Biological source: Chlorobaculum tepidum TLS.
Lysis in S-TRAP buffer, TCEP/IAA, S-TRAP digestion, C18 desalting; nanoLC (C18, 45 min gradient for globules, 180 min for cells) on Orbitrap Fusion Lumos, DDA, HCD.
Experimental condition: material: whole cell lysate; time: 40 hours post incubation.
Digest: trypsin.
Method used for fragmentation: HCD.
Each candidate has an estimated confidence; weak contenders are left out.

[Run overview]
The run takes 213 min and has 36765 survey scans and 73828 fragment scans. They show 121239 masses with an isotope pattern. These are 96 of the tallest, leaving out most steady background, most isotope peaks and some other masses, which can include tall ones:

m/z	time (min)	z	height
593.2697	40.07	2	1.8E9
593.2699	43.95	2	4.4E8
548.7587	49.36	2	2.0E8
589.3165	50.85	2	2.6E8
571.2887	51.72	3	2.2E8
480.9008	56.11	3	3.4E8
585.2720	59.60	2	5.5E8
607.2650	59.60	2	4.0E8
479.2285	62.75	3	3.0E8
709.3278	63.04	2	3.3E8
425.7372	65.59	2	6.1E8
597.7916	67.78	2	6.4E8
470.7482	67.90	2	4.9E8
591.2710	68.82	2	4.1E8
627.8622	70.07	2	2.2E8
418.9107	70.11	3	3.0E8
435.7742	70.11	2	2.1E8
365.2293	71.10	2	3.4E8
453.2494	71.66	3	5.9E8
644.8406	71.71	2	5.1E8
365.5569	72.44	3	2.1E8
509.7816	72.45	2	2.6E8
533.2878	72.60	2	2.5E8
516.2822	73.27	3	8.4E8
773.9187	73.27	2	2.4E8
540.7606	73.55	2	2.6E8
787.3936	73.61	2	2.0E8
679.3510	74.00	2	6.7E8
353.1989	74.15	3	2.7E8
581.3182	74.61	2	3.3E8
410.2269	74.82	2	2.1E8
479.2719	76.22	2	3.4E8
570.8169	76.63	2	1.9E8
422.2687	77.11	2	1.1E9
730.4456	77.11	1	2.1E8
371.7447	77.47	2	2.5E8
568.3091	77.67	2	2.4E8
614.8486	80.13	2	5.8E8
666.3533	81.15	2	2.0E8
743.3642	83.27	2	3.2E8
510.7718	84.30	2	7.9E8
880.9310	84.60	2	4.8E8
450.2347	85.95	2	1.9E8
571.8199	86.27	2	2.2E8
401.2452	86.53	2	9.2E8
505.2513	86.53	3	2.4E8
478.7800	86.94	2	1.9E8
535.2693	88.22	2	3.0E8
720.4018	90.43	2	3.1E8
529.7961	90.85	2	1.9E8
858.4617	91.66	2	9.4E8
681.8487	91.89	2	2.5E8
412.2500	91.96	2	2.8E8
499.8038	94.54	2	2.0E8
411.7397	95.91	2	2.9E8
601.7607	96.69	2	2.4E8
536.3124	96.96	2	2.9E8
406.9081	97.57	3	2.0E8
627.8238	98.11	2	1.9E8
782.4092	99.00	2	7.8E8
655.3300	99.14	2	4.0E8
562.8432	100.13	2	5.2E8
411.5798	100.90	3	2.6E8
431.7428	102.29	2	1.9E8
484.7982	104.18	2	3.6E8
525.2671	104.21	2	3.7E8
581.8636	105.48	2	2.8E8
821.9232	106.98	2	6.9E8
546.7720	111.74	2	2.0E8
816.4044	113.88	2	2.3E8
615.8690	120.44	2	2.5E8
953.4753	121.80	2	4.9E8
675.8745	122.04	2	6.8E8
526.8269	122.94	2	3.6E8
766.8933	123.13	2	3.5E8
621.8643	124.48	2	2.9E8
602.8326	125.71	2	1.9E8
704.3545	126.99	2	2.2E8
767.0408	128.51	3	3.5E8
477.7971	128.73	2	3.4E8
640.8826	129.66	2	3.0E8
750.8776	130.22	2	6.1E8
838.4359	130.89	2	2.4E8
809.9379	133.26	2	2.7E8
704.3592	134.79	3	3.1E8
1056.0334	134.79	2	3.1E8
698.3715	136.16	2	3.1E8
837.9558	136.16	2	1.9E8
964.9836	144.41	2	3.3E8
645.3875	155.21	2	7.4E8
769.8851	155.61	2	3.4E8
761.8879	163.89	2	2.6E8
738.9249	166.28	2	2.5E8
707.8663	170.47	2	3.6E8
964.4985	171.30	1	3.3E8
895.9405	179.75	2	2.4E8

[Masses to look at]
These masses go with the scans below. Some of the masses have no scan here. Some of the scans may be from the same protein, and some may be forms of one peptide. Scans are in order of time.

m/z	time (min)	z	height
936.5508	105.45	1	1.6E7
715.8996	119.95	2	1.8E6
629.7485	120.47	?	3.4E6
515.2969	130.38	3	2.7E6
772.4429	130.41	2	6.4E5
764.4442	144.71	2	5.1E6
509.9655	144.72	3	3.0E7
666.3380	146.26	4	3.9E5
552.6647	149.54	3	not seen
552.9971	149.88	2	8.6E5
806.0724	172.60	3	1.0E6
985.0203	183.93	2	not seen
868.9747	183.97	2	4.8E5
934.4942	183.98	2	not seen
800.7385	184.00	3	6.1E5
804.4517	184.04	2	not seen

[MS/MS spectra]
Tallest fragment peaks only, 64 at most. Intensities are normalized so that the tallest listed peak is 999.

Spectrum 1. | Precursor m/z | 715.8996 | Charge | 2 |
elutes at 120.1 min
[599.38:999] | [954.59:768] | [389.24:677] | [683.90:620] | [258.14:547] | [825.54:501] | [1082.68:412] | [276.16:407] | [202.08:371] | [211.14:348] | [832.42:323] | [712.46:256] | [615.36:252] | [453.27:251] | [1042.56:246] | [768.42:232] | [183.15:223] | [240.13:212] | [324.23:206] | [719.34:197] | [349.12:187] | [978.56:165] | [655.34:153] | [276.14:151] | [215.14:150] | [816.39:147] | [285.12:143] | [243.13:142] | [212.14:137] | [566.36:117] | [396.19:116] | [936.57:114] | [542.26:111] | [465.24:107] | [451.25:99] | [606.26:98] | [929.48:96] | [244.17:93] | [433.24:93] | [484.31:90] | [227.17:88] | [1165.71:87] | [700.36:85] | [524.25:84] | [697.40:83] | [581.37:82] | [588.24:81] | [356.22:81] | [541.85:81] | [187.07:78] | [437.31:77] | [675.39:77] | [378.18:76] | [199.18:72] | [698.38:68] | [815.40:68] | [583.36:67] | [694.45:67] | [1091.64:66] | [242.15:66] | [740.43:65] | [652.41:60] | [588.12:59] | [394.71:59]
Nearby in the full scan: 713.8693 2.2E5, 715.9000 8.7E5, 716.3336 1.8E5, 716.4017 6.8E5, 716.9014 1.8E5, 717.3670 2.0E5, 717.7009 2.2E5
Sequence: SNM[Oxidation]KELLPILEK - near certain
Source protein: Chaperonin GroEL (groEL, Q8KF02)
Peak labels: 276.16 (y2+); 389.24 (y3+); 599.38 (y5+); 712.46 (y6+); 825.54 (y7+); 954.59 (y8+); 1082.68 (y9+); 541.85 (y9++); 615.36 (y10++); 202.08 (b2+); 349.12 (b3+); 606.26 (b5+); 719.34 (b6+); 832.42 (b7+); 929.48 (b8+); 465.24 (b8++); 1042.56 (b9+); 258.14 (y2-H2O+); 484.31 (y4-H2O+); 581.37 (y5-H2O+); 694.45 (y6-H2O+); 936.57 (y8-H2O+); 1165.71 (y10-CH4SO+); 583.36 (y10-CH4SO++); 285.12 (b3-CH4SO+); 542.26 (b5-CH4SO+); 588.24 (b5-H2O+); 655.34 (b6-CH4SO+); 768.42 (b7-CH4SO+); 815.40 (b7-NH3+); 978.56 (b9-CH4SO+); 1091.64 (b10-CH4SO+); 683.90 (precursor-CH4SO++); 183.15 (int(LP-CO)); 199.18 (int(LL-CO)); 211.14 (int(LP)); 215.14 (int(EL-CO)); 227.17 (int(LL)); 243.13 (int(EL)); 276.14 (int(M[Oxidation]K)); 324.23 (int(LLP)); 356.22 (int(ELL)); 437.31 (int(LLPI)); 453.27 (int(ELLP))

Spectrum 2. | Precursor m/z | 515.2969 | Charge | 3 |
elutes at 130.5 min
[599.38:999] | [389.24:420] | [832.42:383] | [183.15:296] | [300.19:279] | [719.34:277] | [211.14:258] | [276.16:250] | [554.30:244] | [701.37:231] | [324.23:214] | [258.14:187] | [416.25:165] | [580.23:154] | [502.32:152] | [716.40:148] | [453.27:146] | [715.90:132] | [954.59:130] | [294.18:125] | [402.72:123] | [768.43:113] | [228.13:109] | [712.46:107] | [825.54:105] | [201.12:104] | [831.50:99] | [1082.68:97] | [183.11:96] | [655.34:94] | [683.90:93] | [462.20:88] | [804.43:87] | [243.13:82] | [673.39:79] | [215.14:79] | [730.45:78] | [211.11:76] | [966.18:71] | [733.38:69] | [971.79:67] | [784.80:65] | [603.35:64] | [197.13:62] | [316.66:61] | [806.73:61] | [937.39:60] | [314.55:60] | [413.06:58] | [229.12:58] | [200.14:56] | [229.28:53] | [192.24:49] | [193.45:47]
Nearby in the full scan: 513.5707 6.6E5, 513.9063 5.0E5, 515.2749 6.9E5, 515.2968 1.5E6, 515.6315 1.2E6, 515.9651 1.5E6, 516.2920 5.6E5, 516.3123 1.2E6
Relative to scan 1, the neutral mass is about 113.08 Da heavier. Recurring here: that scan's y2+, y3+, y5+, y6+, y7+, y8+ and y9+. Shifted by that mass: that scan's b3+ to 462.20 (b4+ here), b5+ to 719.34 (b6+ here), b6+ to 832.42 (b7+ here).
Sequence: ISNM[Oxidation]KELLPILEK - near certain
Source protein: Chaperonin GroEL (groEL, Q8KF02)
Peak labels: 276.16 (y2+); 389.24 (y3+); 502.32 (y4+); 599.38 (y5+); 300.19 (y5++); 712.46 (y6+); 825.54 (y7+); 954.59 (y8+); 1082.68 (y9+); 715.90 (y12++); 201.12 (b2+); 462.20 (b4+); 719.34 (b6+); 832.42 (b7+); 258.14 (y2-H2O+); 683.90 (y12-CH4SO++); 183.11 (b2-H2O+); 655.34 (b6-CH4SO+); 768.43 (b7-CH4SO+); 804.43 (a7+); 183.15 (int(LP-CO)); 211.14 (int(LP)); 215.14 (int(EL-CO)); 243.13 (int(EL)); 324.23 (int(LLP)); 453.27 (int(ELLP)); 716.40 (y12++ isotope)

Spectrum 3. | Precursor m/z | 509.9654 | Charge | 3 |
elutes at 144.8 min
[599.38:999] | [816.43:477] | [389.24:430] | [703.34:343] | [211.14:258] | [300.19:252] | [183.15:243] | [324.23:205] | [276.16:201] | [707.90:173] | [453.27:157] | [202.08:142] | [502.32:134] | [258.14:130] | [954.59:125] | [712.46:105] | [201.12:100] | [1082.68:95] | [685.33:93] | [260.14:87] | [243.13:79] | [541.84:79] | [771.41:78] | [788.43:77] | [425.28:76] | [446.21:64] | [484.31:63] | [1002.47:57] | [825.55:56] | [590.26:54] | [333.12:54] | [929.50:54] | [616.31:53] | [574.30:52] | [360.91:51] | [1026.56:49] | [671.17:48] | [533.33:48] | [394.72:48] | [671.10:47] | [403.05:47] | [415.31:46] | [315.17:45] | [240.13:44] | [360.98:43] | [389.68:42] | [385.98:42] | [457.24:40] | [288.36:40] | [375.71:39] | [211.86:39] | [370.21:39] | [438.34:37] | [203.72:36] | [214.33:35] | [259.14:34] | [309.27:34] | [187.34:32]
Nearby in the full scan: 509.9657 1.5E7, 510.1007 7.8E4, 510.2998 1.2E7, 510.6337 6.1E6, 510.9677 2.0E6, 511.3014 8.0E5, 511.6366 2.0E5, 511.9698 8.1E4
Against scan 2, this peptide measures about 15.99 Da lighter. Recurring here: that scan's y3+, y4+, y5+, y5++, y6+, y7+, y8+ and y9+. Moved by the same mass, divided by the ion's charge: that scan's b4+ to 446.21, b6+ to 703.34, b7+ to 816.43, y12++ to 707.90.
Sequence: ISNMKELLPILEK - near certain
Source protein: Chaperonin GroEL (groEL, Q8KF02)
Peak labels: 276.16 (y2+); 389.24 (y3+); 502.32 (y4+); 599.38 (y5+); 300.19 (y5++); 712.46 (y6+); 825.55 (y7+); 954.59 (y8+); 1082.68 (y9+); 541.84 (y9++); 707.90 (y12++); 201.12 (b2+); 315.17 (b3+); 446.21 (b4+); 574.30 (b5+); 703.34 (b6+); 816.43 (b7+); 1026.56 (b9+); 258.14 (y2-H2O+); 484.31 (y4-H2O+); 533.33 (y9-NH3++); 685.33 (b6-H2O+); 788.43 (a7+); 183.15 (int(LP-CO)); 202.08 (int(SN)); 211.14 (int(LP)); 243.13 (int(EL)); 260.14 (int(MK)); 324.23 (int(LLP)); 333.12 (int(SNM)); 453.27 (int(ELLP))

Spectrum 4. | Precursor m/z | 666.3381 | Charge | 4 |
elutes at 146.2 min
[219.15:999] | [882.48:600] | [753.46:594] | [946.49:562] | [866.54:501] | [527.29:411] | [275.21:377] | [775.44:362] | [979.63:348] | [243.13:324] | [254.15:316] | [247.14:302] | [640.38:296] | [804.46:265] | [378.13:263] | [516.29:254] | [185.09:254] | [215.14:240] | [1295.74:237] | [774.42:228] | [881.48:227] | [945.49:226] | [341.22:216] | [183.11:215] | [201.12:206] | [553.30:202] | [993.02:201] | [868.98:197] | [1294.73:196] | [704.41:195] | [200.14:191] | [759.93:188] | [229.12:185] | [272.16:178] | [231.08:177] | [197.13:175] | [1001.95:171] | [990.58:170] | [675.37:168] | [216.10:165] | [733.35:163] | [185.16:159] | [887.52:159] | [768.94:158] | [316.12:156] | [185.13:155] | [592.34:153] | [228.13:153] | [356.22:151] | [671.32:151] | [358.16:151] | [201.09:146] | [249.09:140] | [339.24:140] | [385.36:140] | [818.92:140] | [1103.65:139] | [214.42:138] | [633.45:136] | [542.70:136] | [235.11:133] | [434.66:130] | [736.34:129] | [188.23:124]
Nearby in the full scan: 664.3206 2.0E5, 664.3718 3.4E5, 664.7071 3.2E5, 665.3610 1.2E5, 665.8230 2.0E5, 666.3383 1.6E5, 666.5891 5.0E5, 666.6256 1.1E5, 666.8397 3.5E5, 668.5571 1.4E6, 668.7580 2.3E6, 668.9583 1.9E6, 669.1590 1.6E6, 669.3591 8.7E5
Sequence: FVTNSETM[Oxidation]EAELDEALILIHDKK - near certain
Source protein: Chaperonin GroEL (groEL, Q8KF02)
Peak labels: 275.21 (y2+); 527.29 (y4+); 640.38 (y5+); 753.46 (y6+); 866.54 (y7+); 979.63 (y8+); 1294.73 (y11+); 704.41 (y12++); 768.94 (y13++); 804.46 (y14++); 868.98 (y15++); 993.02 (y17++); 247.14 (b2+); 759.93 (y13-H2O++); 219.15 (a2+); 316.12 (int(DEA)); 358.16 (int(ELD)); 1295.74 (y11+ isotope)

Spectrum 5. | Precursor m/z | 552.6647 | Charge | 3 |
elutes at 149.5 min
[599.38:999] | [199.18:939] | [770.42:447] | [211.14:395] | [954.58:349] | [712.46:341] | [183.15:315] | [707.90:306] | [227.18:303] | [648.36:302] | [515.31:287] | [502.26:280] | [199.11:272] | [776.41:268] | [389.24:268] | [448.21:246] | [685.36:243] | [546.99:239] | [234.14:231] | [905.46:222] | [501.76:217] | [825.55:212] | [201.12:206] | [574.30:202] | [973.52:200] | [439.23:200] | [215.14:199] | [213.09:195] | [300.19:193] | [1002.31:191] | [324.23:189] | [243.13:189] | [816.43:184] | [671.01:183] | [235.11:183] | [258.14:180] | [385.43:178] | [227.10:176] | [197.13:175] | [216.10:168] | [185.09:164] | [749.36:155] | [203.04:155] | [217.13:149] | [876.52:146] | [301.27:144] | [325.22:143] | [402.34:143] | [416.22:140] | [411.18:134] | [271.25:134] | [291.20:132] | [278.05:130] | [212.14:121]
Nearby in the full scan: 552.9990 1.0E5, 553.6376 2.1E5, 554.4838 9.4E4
Against scan 3, this peptide measures about 128.10 Da heavier. The peaks in common include that scan's y3+, y5+, y5++, y6+, y7+, y8+ and y12++. Moved by the same mass: that scan's b4+ to 574.30 (b5+ here).
Sequence: KISNMKELLPILEK - near certain
Source protein: Chaperonin GroEL (groEL, Q8KF02)
Peak labels: 389.24 (y3+); 599.38 (y5+); 300.19 (y5++); 712.46 (y6+); 825.55 (y7+); 954.58 (y8+); 707.90 (y12++); 574.30 (b5+); 416.22 (b7++); 258.14 (y2-H2O+); 685.36 (b6-NH3+); 546.99 (precursor-NH3+++); 324.23 (int(LLP))

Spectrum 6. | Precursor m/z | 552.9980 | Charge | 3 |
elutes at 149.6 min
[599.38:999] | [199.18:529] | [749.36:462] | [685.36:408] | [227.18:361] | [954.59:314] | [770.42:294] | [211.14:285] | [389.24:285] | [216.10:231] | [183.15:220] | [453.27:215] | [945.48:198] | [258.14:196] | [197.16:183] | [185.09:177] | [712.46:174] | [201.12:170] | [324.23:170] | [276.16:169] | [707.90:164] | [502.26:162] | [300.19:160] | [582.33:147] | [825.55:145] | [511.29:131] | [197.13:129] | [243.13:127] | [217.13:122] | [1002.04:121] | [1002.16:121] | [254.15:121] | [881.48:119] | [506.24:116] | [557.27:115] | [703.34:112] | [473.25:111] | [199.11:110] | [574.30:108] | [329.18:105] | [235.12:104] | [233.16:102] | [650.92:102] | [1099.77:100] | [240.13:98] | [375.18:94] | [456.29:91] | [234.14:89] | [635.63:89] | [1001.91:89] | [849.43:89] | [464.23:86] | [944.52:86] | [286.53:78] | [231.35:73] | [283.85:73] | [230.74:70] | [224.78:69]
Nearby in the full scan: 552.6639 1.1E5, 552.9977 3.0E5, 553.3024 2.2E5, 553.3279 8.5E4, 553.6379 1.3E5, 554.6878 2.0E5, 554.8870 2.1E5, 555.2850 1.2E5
Sequence: KISNMKELLPILEK selected as M+1 - near certain
Source protein: Chaperonin GroEL (groEL, Q8KF02)
Peak labels: 276.16 (y2+); 389.24 (y3+); 599.38 (y5+); 300.19 (y5++); 712.46 (y6+); 825.55 (y7+); 954.59 (y8+); 707.90 (y12++); 574.30 (b5+); 944.52 (b8+); 258.14 (y2-H2O+); 557.27 (b5-NH3+); 324.23 (int(LLP)); 453.27 (int(ELLP))

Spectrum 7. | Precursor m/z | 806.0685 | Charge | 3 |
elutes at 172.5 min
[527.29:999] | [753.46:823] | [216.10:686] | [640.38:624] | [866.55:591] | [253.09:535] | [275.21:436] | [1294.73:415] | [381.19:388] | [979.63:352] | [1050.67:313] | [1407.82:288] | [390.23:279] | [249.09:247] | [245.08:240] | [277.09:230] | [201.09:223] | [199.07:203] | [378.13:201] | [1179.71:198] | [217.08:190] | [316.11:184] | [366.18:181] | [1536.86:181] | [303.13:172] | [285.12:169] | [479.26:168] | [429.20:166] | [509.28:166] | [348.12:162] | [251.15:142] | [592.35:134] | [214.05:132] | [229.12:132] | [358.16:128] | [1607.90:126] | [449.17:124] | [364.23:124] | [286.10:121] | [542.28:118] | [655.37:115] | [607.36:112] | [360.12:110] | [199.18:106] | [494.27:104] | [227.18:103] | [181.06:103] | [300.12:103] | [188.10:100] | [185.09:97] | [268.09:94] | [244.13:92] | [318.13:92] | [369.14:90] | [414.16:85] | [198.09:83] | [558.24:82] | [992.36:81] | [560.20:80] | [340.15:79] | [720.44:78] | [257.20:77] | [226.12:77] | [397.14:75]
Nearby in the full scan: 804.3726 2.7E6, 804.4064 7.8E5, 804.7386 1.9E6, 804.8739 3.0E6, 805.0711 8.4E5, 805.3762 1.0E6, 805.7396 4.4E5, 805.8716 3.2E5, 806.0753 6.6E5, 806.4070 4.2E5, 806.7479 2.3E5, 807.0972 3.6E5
Against scan 4, the neutral mass is about 246.14 Da lighter. Shared peaks include that scan's y2+, y4+, y5+, y6+, y7+, y8+ and y11+.
Sequence: TNSETM[Oxidation]EAELDEALILIHDKK - near certain
Source protein: Chaperonin GroEL (groEL, Q8KF02)
Peak labels: 275.21 (y2+); 390.23 (y3+); 527.29 (y4+); 640.38 (y5+); 753.46 (y6+); 866.55 (y7+); 979.63 (y8+); 1050.67 (y9+); 1179.71 (y10+); 1294.73 (y11+); 1407.82 (y12+); 1536.86 (y13+); 1607.90 (y14+); 216.10 (b2+); 303.13 (b3+); 257.20 (y2-H2O+); 509.28 (y4-H2O+); 198.09 (b2-H2O+); 199.07 (b2-NH3+); 285.12 (b3-H2O+); 286.10 (b3-NH3+); 414.16 (b4-H2O+); 992.36 (b9-NH3+); 188.10 (a2+); 199.18 (int(LI-CO)); 201.09 (int(EA)); 217.08 (int(SE)); 227.18 (int(LI)); 229.12 (int(LD)); 244.13 (int(DK)); 245.08 (int(DE)); 249.09 (int(TM[Oxidation])); 251.15 (int(IH)); 253.09 (int(HD)); 277.09 (int(M[Oxidation]E)); 300.12 (int(SET-H2O)); 316.11 (int(DEA)); 318.13 (int(SET)); 340.15 (int(ELD-H2O)); 348.12 (int(M[Oxidation]EA)); 358.16 (int(ELD)); 360.12 (int(ETM[Oxidation]-H2O)); 364.23 (int(LIH)); 366.18 (int(IHD)); 378.13 (int(ETM[Oxidation])); 381.19 (int(HDK)); 429.20 (int(AELD)); 449.17 (int(TM[Oxidation]EA)); 479.26 (int(LIHD)); 494.27 (int(IHDK))

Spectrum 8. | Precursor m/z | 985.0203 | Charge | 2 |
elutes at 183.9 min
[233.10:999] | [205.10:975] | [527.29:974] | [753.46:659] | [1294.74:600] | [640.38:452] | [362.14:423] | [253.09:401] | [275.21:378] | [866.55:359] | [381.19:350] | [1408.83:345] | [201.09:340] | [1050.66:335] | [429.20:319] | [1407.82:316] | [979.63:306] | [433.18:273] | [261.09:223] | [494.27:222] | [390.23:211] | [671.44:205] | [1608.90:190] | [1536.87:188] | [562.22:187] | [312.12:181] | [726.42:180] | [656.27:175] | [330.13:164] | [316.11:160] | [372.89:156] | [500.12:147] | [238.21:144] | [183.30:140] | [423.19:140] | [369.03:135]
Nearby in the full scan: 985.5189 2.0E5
Relative to scan 7, the neutral mass is about 447.16 Da lighter. The peaks in common include scan 7's y5+, y6+, y7+, y8+, y9+, y11+, y12+ and y13+.
Sequence: TMEAELDEALILIHDKK - near certain
Source protein: Chaperonin GroEL (groEL, Q8KF02)
Peak labels: 275.21 (y2+); 390.23 (y3+); 527.29 (y4+); 640.38 (y5+); 753.46 (y6+); 866.55 (y7+); 979.63 (y8+); 1050.66 (y9+); 1294.74 (y11+); 1407.82 (y12+); 1536.87 (y13+); 233.10 (b2+); 362.14 (b3+); 433.18 (b4+); 562.22 (b5+); 205.10 (a2+); 201.09 (int(EA)); 253.09 (int(HD)); 261.09 (int(ME)); 312.12 (int(EAE-H2O)); 316.11 (int(DEA)); 330.13 (int(EAE)); 381.19 (int(HDK)); 429.20 (int(AELD)); 494.27 (int(IHDK)); 1408.83 (y12+ isotope)

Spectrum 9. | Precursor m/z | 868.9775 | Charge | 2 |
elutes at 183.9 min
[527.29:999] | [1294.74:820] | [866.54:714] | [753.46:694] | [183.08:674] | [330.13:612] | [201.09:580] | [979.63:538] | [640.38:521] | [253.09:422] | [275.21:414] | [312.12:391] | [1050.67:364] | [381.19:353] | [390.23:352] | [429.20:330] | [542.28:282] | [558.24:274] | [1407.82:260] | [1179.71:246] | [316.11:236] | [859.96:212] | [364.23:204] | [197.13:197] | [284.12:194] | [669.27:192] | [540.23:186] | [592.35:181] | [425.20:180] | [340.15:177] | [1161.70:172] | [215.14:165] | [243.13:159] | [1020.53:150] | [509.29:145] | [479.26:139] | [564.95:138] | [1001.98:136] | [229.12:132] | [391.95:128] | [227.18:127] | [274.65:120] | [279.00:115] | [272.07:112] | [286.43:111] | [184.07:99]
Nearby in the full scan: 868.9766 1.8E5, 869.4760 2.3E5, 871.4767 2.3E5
Relative to scan 8, this peptide measures about 232.09 Da lighter. The peaks in common include that scan's y4+, y5+, y6+, y7+, y8+, y9+, y11+ and y12+. Shifted by that mass: scan 8's b4+ to 201.09 (b2+ here), b5+ to 330.13 (b3+ here).
Sequence: EAELDEALILIHDKK - near certain
Source protein: Chaperonin GroEL (groEL, Q8KF02)
Peak labels: 275.21 (y2+); 390.23 (y3+); 527.29 (y4+); 640.38 (y5+); 753.46 (y6+); 866.54 (y7+); 979.63 (y8+); 1050.67 (y9+); 1179.71 (y10+); 1294.74 (y11+); 1407.82 (y12+); 201.09 (b2+); 330.13 (b3+); 558.24 (b5+); 509.29 (y4-H2O+); 1161.70 (y10-H2O+); 183.08 (b2-H2O+); 312.12 (b3-H2O+); 425.20 (b4-H2O+); 540.23 (b5-H2O+); 669.27 (b6-H2O+); 859.96 (precursor-H2O++); 215.14 (int(EL-CO)); 227.18 (int(LI)); 229.12 (int(LD)); 243.13 (int(EL)); 253.09 (int(HD)); 316.11 (int(DEA)); 364.23 (int(LIH)); 381.19 (int(HDK)); 429.20 (int(AELD)); 479.26 (int(LIHD))

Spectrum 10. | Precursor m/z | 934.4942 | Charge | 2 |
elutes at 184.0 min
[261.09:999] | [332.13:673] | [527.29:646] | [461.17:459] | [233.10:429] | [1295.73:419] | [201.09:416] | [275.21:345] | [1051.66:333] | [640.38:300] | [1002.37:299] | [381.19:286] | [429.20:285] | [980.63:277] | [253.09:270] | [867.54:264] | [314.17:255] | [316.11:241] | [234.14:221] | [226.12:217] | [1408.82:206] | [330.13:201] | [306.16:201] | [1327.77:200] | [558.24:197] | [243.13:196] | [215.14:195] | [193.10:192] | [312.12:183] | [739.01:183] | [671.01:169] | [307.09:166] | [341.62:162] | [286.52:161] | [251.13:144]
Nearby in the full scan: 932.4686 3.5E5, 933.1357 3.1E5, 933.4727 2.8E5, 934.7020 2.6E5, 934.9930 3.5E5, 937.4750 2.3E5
Relative to scan 8, the neutral mass is about 101.05 Da lighter. Recurring here: that scan's y2+, y4+ and y5+. Shifted by that mass: scan 8's b3+ to 261.09 (b2+ here), b4+ to 332.13 (b3+ here), b5+ to 461.17 (b4+ here).
Sequence: MEAELDEALILIHDKK - very likely
Source protein: Chaperonin GroEL (groEL, Q8KF02)
Peak labels: 275.21 (y2+); 527.29 (y4+); 640.38 (y5+); 261.09 (b2+); 332.13 (b3+); 461.17 (b4+); 233.10 (a2+); 312.12 (int(EAE-H2O)); 314.17 (int(AEL)); 316.11 (int(DEA)); 330.13 (int(EAE)); 381.19 (int(HDK)); 429.20 (int(AELD))

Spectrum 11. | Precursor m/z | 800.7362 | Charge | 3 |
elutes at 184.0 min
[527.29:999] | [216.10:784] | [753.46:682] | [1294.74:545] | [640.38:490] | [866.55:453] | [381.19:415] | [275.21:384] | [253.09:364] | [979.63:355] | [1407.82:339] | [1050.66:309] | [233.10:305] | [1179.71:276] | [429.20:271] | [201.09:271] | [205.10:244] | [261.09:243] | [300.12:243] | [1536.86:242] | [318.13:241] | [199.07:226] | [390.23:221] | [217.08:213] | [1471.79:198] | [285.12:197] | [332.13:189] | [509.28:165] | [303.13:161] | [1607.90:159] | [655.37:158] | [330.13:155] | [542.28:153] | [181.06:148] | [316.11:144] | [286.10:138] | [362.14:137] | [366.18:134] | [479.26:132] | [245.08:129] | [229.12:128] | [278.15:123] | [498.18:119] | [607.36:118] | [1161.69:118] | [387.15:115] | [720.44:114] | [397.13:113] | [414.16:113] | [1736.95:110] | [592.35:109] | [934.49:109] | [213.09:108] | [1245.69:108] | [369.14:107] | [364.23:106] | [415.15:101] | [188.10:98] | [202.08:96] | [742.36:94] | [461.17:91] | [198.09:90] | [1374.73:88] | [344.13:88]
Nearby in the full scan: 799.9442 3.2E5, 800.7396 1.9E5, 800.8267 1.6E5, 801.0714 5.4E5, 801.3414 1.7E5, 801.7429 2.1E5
Against scan 7, the neutral mass is about 16.00 Da lighter. Recurring here: that scan's y7+, y8+, y9+, y10+, y11+, y12+, y13+ and y14+.
Sequence: TNSETMEAELDEALILIHDKK - near certain
Source protein: Chaperonin GroEL (groEL, Q8KF02)
Peak labels: 275.21 (y2+); 390.23 (y3+); 527.29 (y4+); 640.38 (y5+); 753.46 (y6+); 866.55 (y7+); 979.63 (y8+); 1050.66 (y9+); 1179.71 (y10+); 1294.74 (y11+); 1407.82 (y12+); 1536.86 (y13+); 1607.90 (y14+); 1736.95 (y15+); 934.49 (y16++); 216.10 (b2+); 303.13 (b3+); 509.28 (y4-H2O+); 1161.69 (y10-H2O+); 198.09 (b2-H2O+); 199.07 (b2-NH3+); 285.12 (b3-H2O+); 286.10 (b3-NH3+); 414.16 (b4-H2O+); 415.15 (b4-NH3+); 188.10 (a2+); 201.09 (int(EA)); 202.08 (int(NS)); 205.10 (int(TM-CO)); 217.08 (int(SE)); 229.12 (int(LD)); 233.10 (int(TM)); 245.08 (int(DE)); 253.09 (int(HD)); 261.09 (int(ME)); 300.12 (int(SET-H2O)); 316.11 (int(DEA)); 318.13 (int(SET)); 330.13 (int(EAE)); 332.13 (int(MEA)); 344.13 (int(ETM-H2O)); 362.14 (int(ETM)); 364.23 (int(LIH)); 366.18 (int(IHD)); 381.19 (int(HDK)); 429.20 (int(AELD)); 461.17 (int(MEAE)); 479.26 (int(LIHD))

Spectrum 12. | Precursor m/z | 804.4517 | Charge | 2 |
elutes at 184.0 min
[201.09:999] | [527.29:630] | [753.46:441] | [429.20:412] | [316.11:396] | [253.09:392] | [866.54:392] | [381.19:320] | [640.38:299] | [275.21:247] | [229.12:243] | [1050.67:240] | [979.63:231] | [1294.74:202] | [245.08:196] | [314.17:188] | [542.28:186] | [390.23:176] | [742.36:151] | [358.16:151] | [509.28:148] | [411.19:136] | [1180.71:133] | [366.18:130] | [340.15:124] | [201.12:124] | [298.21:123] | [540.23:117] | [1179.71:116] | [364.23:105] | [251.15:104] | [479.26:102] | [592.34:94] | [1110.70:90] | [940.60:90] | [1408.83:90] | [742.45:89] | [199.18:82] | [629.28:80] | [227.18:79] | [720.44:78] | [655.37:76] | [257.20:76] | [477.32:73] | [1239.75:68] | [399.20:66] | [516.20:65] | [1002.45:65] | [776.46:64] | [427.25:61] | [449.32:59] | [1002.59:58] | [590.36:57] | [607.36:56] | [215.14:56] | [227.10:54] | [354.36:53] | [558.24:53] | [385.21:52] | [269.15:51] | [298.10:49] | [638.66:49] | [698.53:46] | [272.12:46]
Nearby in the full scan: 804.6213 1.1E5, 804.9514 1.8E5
Relative to scan 9, this peptide measures about 129.05 Da lighter. Shared peaks include scan 9's y4+, y5+, y6+, y7+, y8+, y9+, y10+ and y11+. Shifted by that mass: scan 9's b5+ to 429.20 (b4+ here).
Sequence: AELDEALILIHDKK - near certain
Source protein: Chaperonin GroEL (groEL, Q8KF02)
Peak labels: 275.21 (y2+); 390.23 (y3+); 527.29 (y4+); 640.38 (y5+); 753.46 (y6+); 866.54 (y7+); 979.63 (y8+); 1050.67 (y9+); 1179.71 (y10+); 590.36 (y10++); 1294.74 (y11+); 201.09 (b2+); 314.17 (b3+); 429.20 (b4+); 558.24 (b5+); 629.28 (b6+); 742.36 (b7+); 257.20 (y2-H2O+); 509.28 (y4-H2O+); 411.19 (b4-H2O+); 540.23 (b5-H2O+); 199.18 (int(LI-CO)); 201.12 (int(LD-CO)); 227.18 (int(LI)); 229.12 (int(LD)); 245.08 (int(DE)); 251.15 (int(IH)); 253.09 (int(HD)); 298.10 (int(DEA-H2O)); 298.21 (int(ALI)); 316.11 (int(DEA)); 340.15 (int(ELD-H2O)); 358.16 (int(ELD)); 364.23 (int(LIH)); 366.18 (int(IHD)); 381.19 (int(HDK)); 427.25 (int(EALI)); 477.32 (int(ILIH)); 479.26 (int(LIHD)); 1180.71 (y10+ isotope)

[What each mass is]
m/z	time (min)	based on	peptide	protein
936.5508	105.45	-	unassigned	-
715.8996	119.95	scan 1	SNM[Oxidation]KELLPILEK	groEL
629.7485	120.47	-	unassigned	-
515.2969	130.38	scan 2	ISNM[Oxidation]KELLPILEK	groEL
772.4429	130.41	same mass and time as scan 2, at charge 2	ISNM[Oxidation]KELLPILEK	groEL
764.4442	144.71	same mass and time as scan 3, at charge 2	ISNMKELLPILEK	groEL
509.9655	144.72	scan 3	ISNMKELLPILEK	groEL
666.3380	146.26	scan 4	FVTNSETM[Oxidation]EAELDEALILIHDKK	groEL
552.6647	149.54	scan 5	KISNMKELLPILEK	groEL
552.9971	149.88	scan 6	KISNMKELLPILEK selected as M+1	groEL
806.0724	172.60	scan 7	TNSETM[Oxidation]EAELDEALILIHDKK	groEL
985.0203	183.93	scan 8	TMEAELDEALILIHDKK	groEL
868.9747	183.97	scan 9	EAELDEALILIHDKK	groEL
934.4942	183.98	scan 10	MEAELDEALILIHDKK	groEL
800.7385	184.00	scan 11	TNSETMEAELDEALILIHDKK	groEL
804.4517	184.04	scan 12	AELDEALILIHDKK	groEL

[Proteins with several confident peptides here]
- Scans 1, 2, 3, 4, 5, 6, 7, 8, 9, 10, 11 and 12: 9 peptides of Chaperonin GroEL (groEL, Q8KF02). These scans cover residues 204-239 of its 545 residues.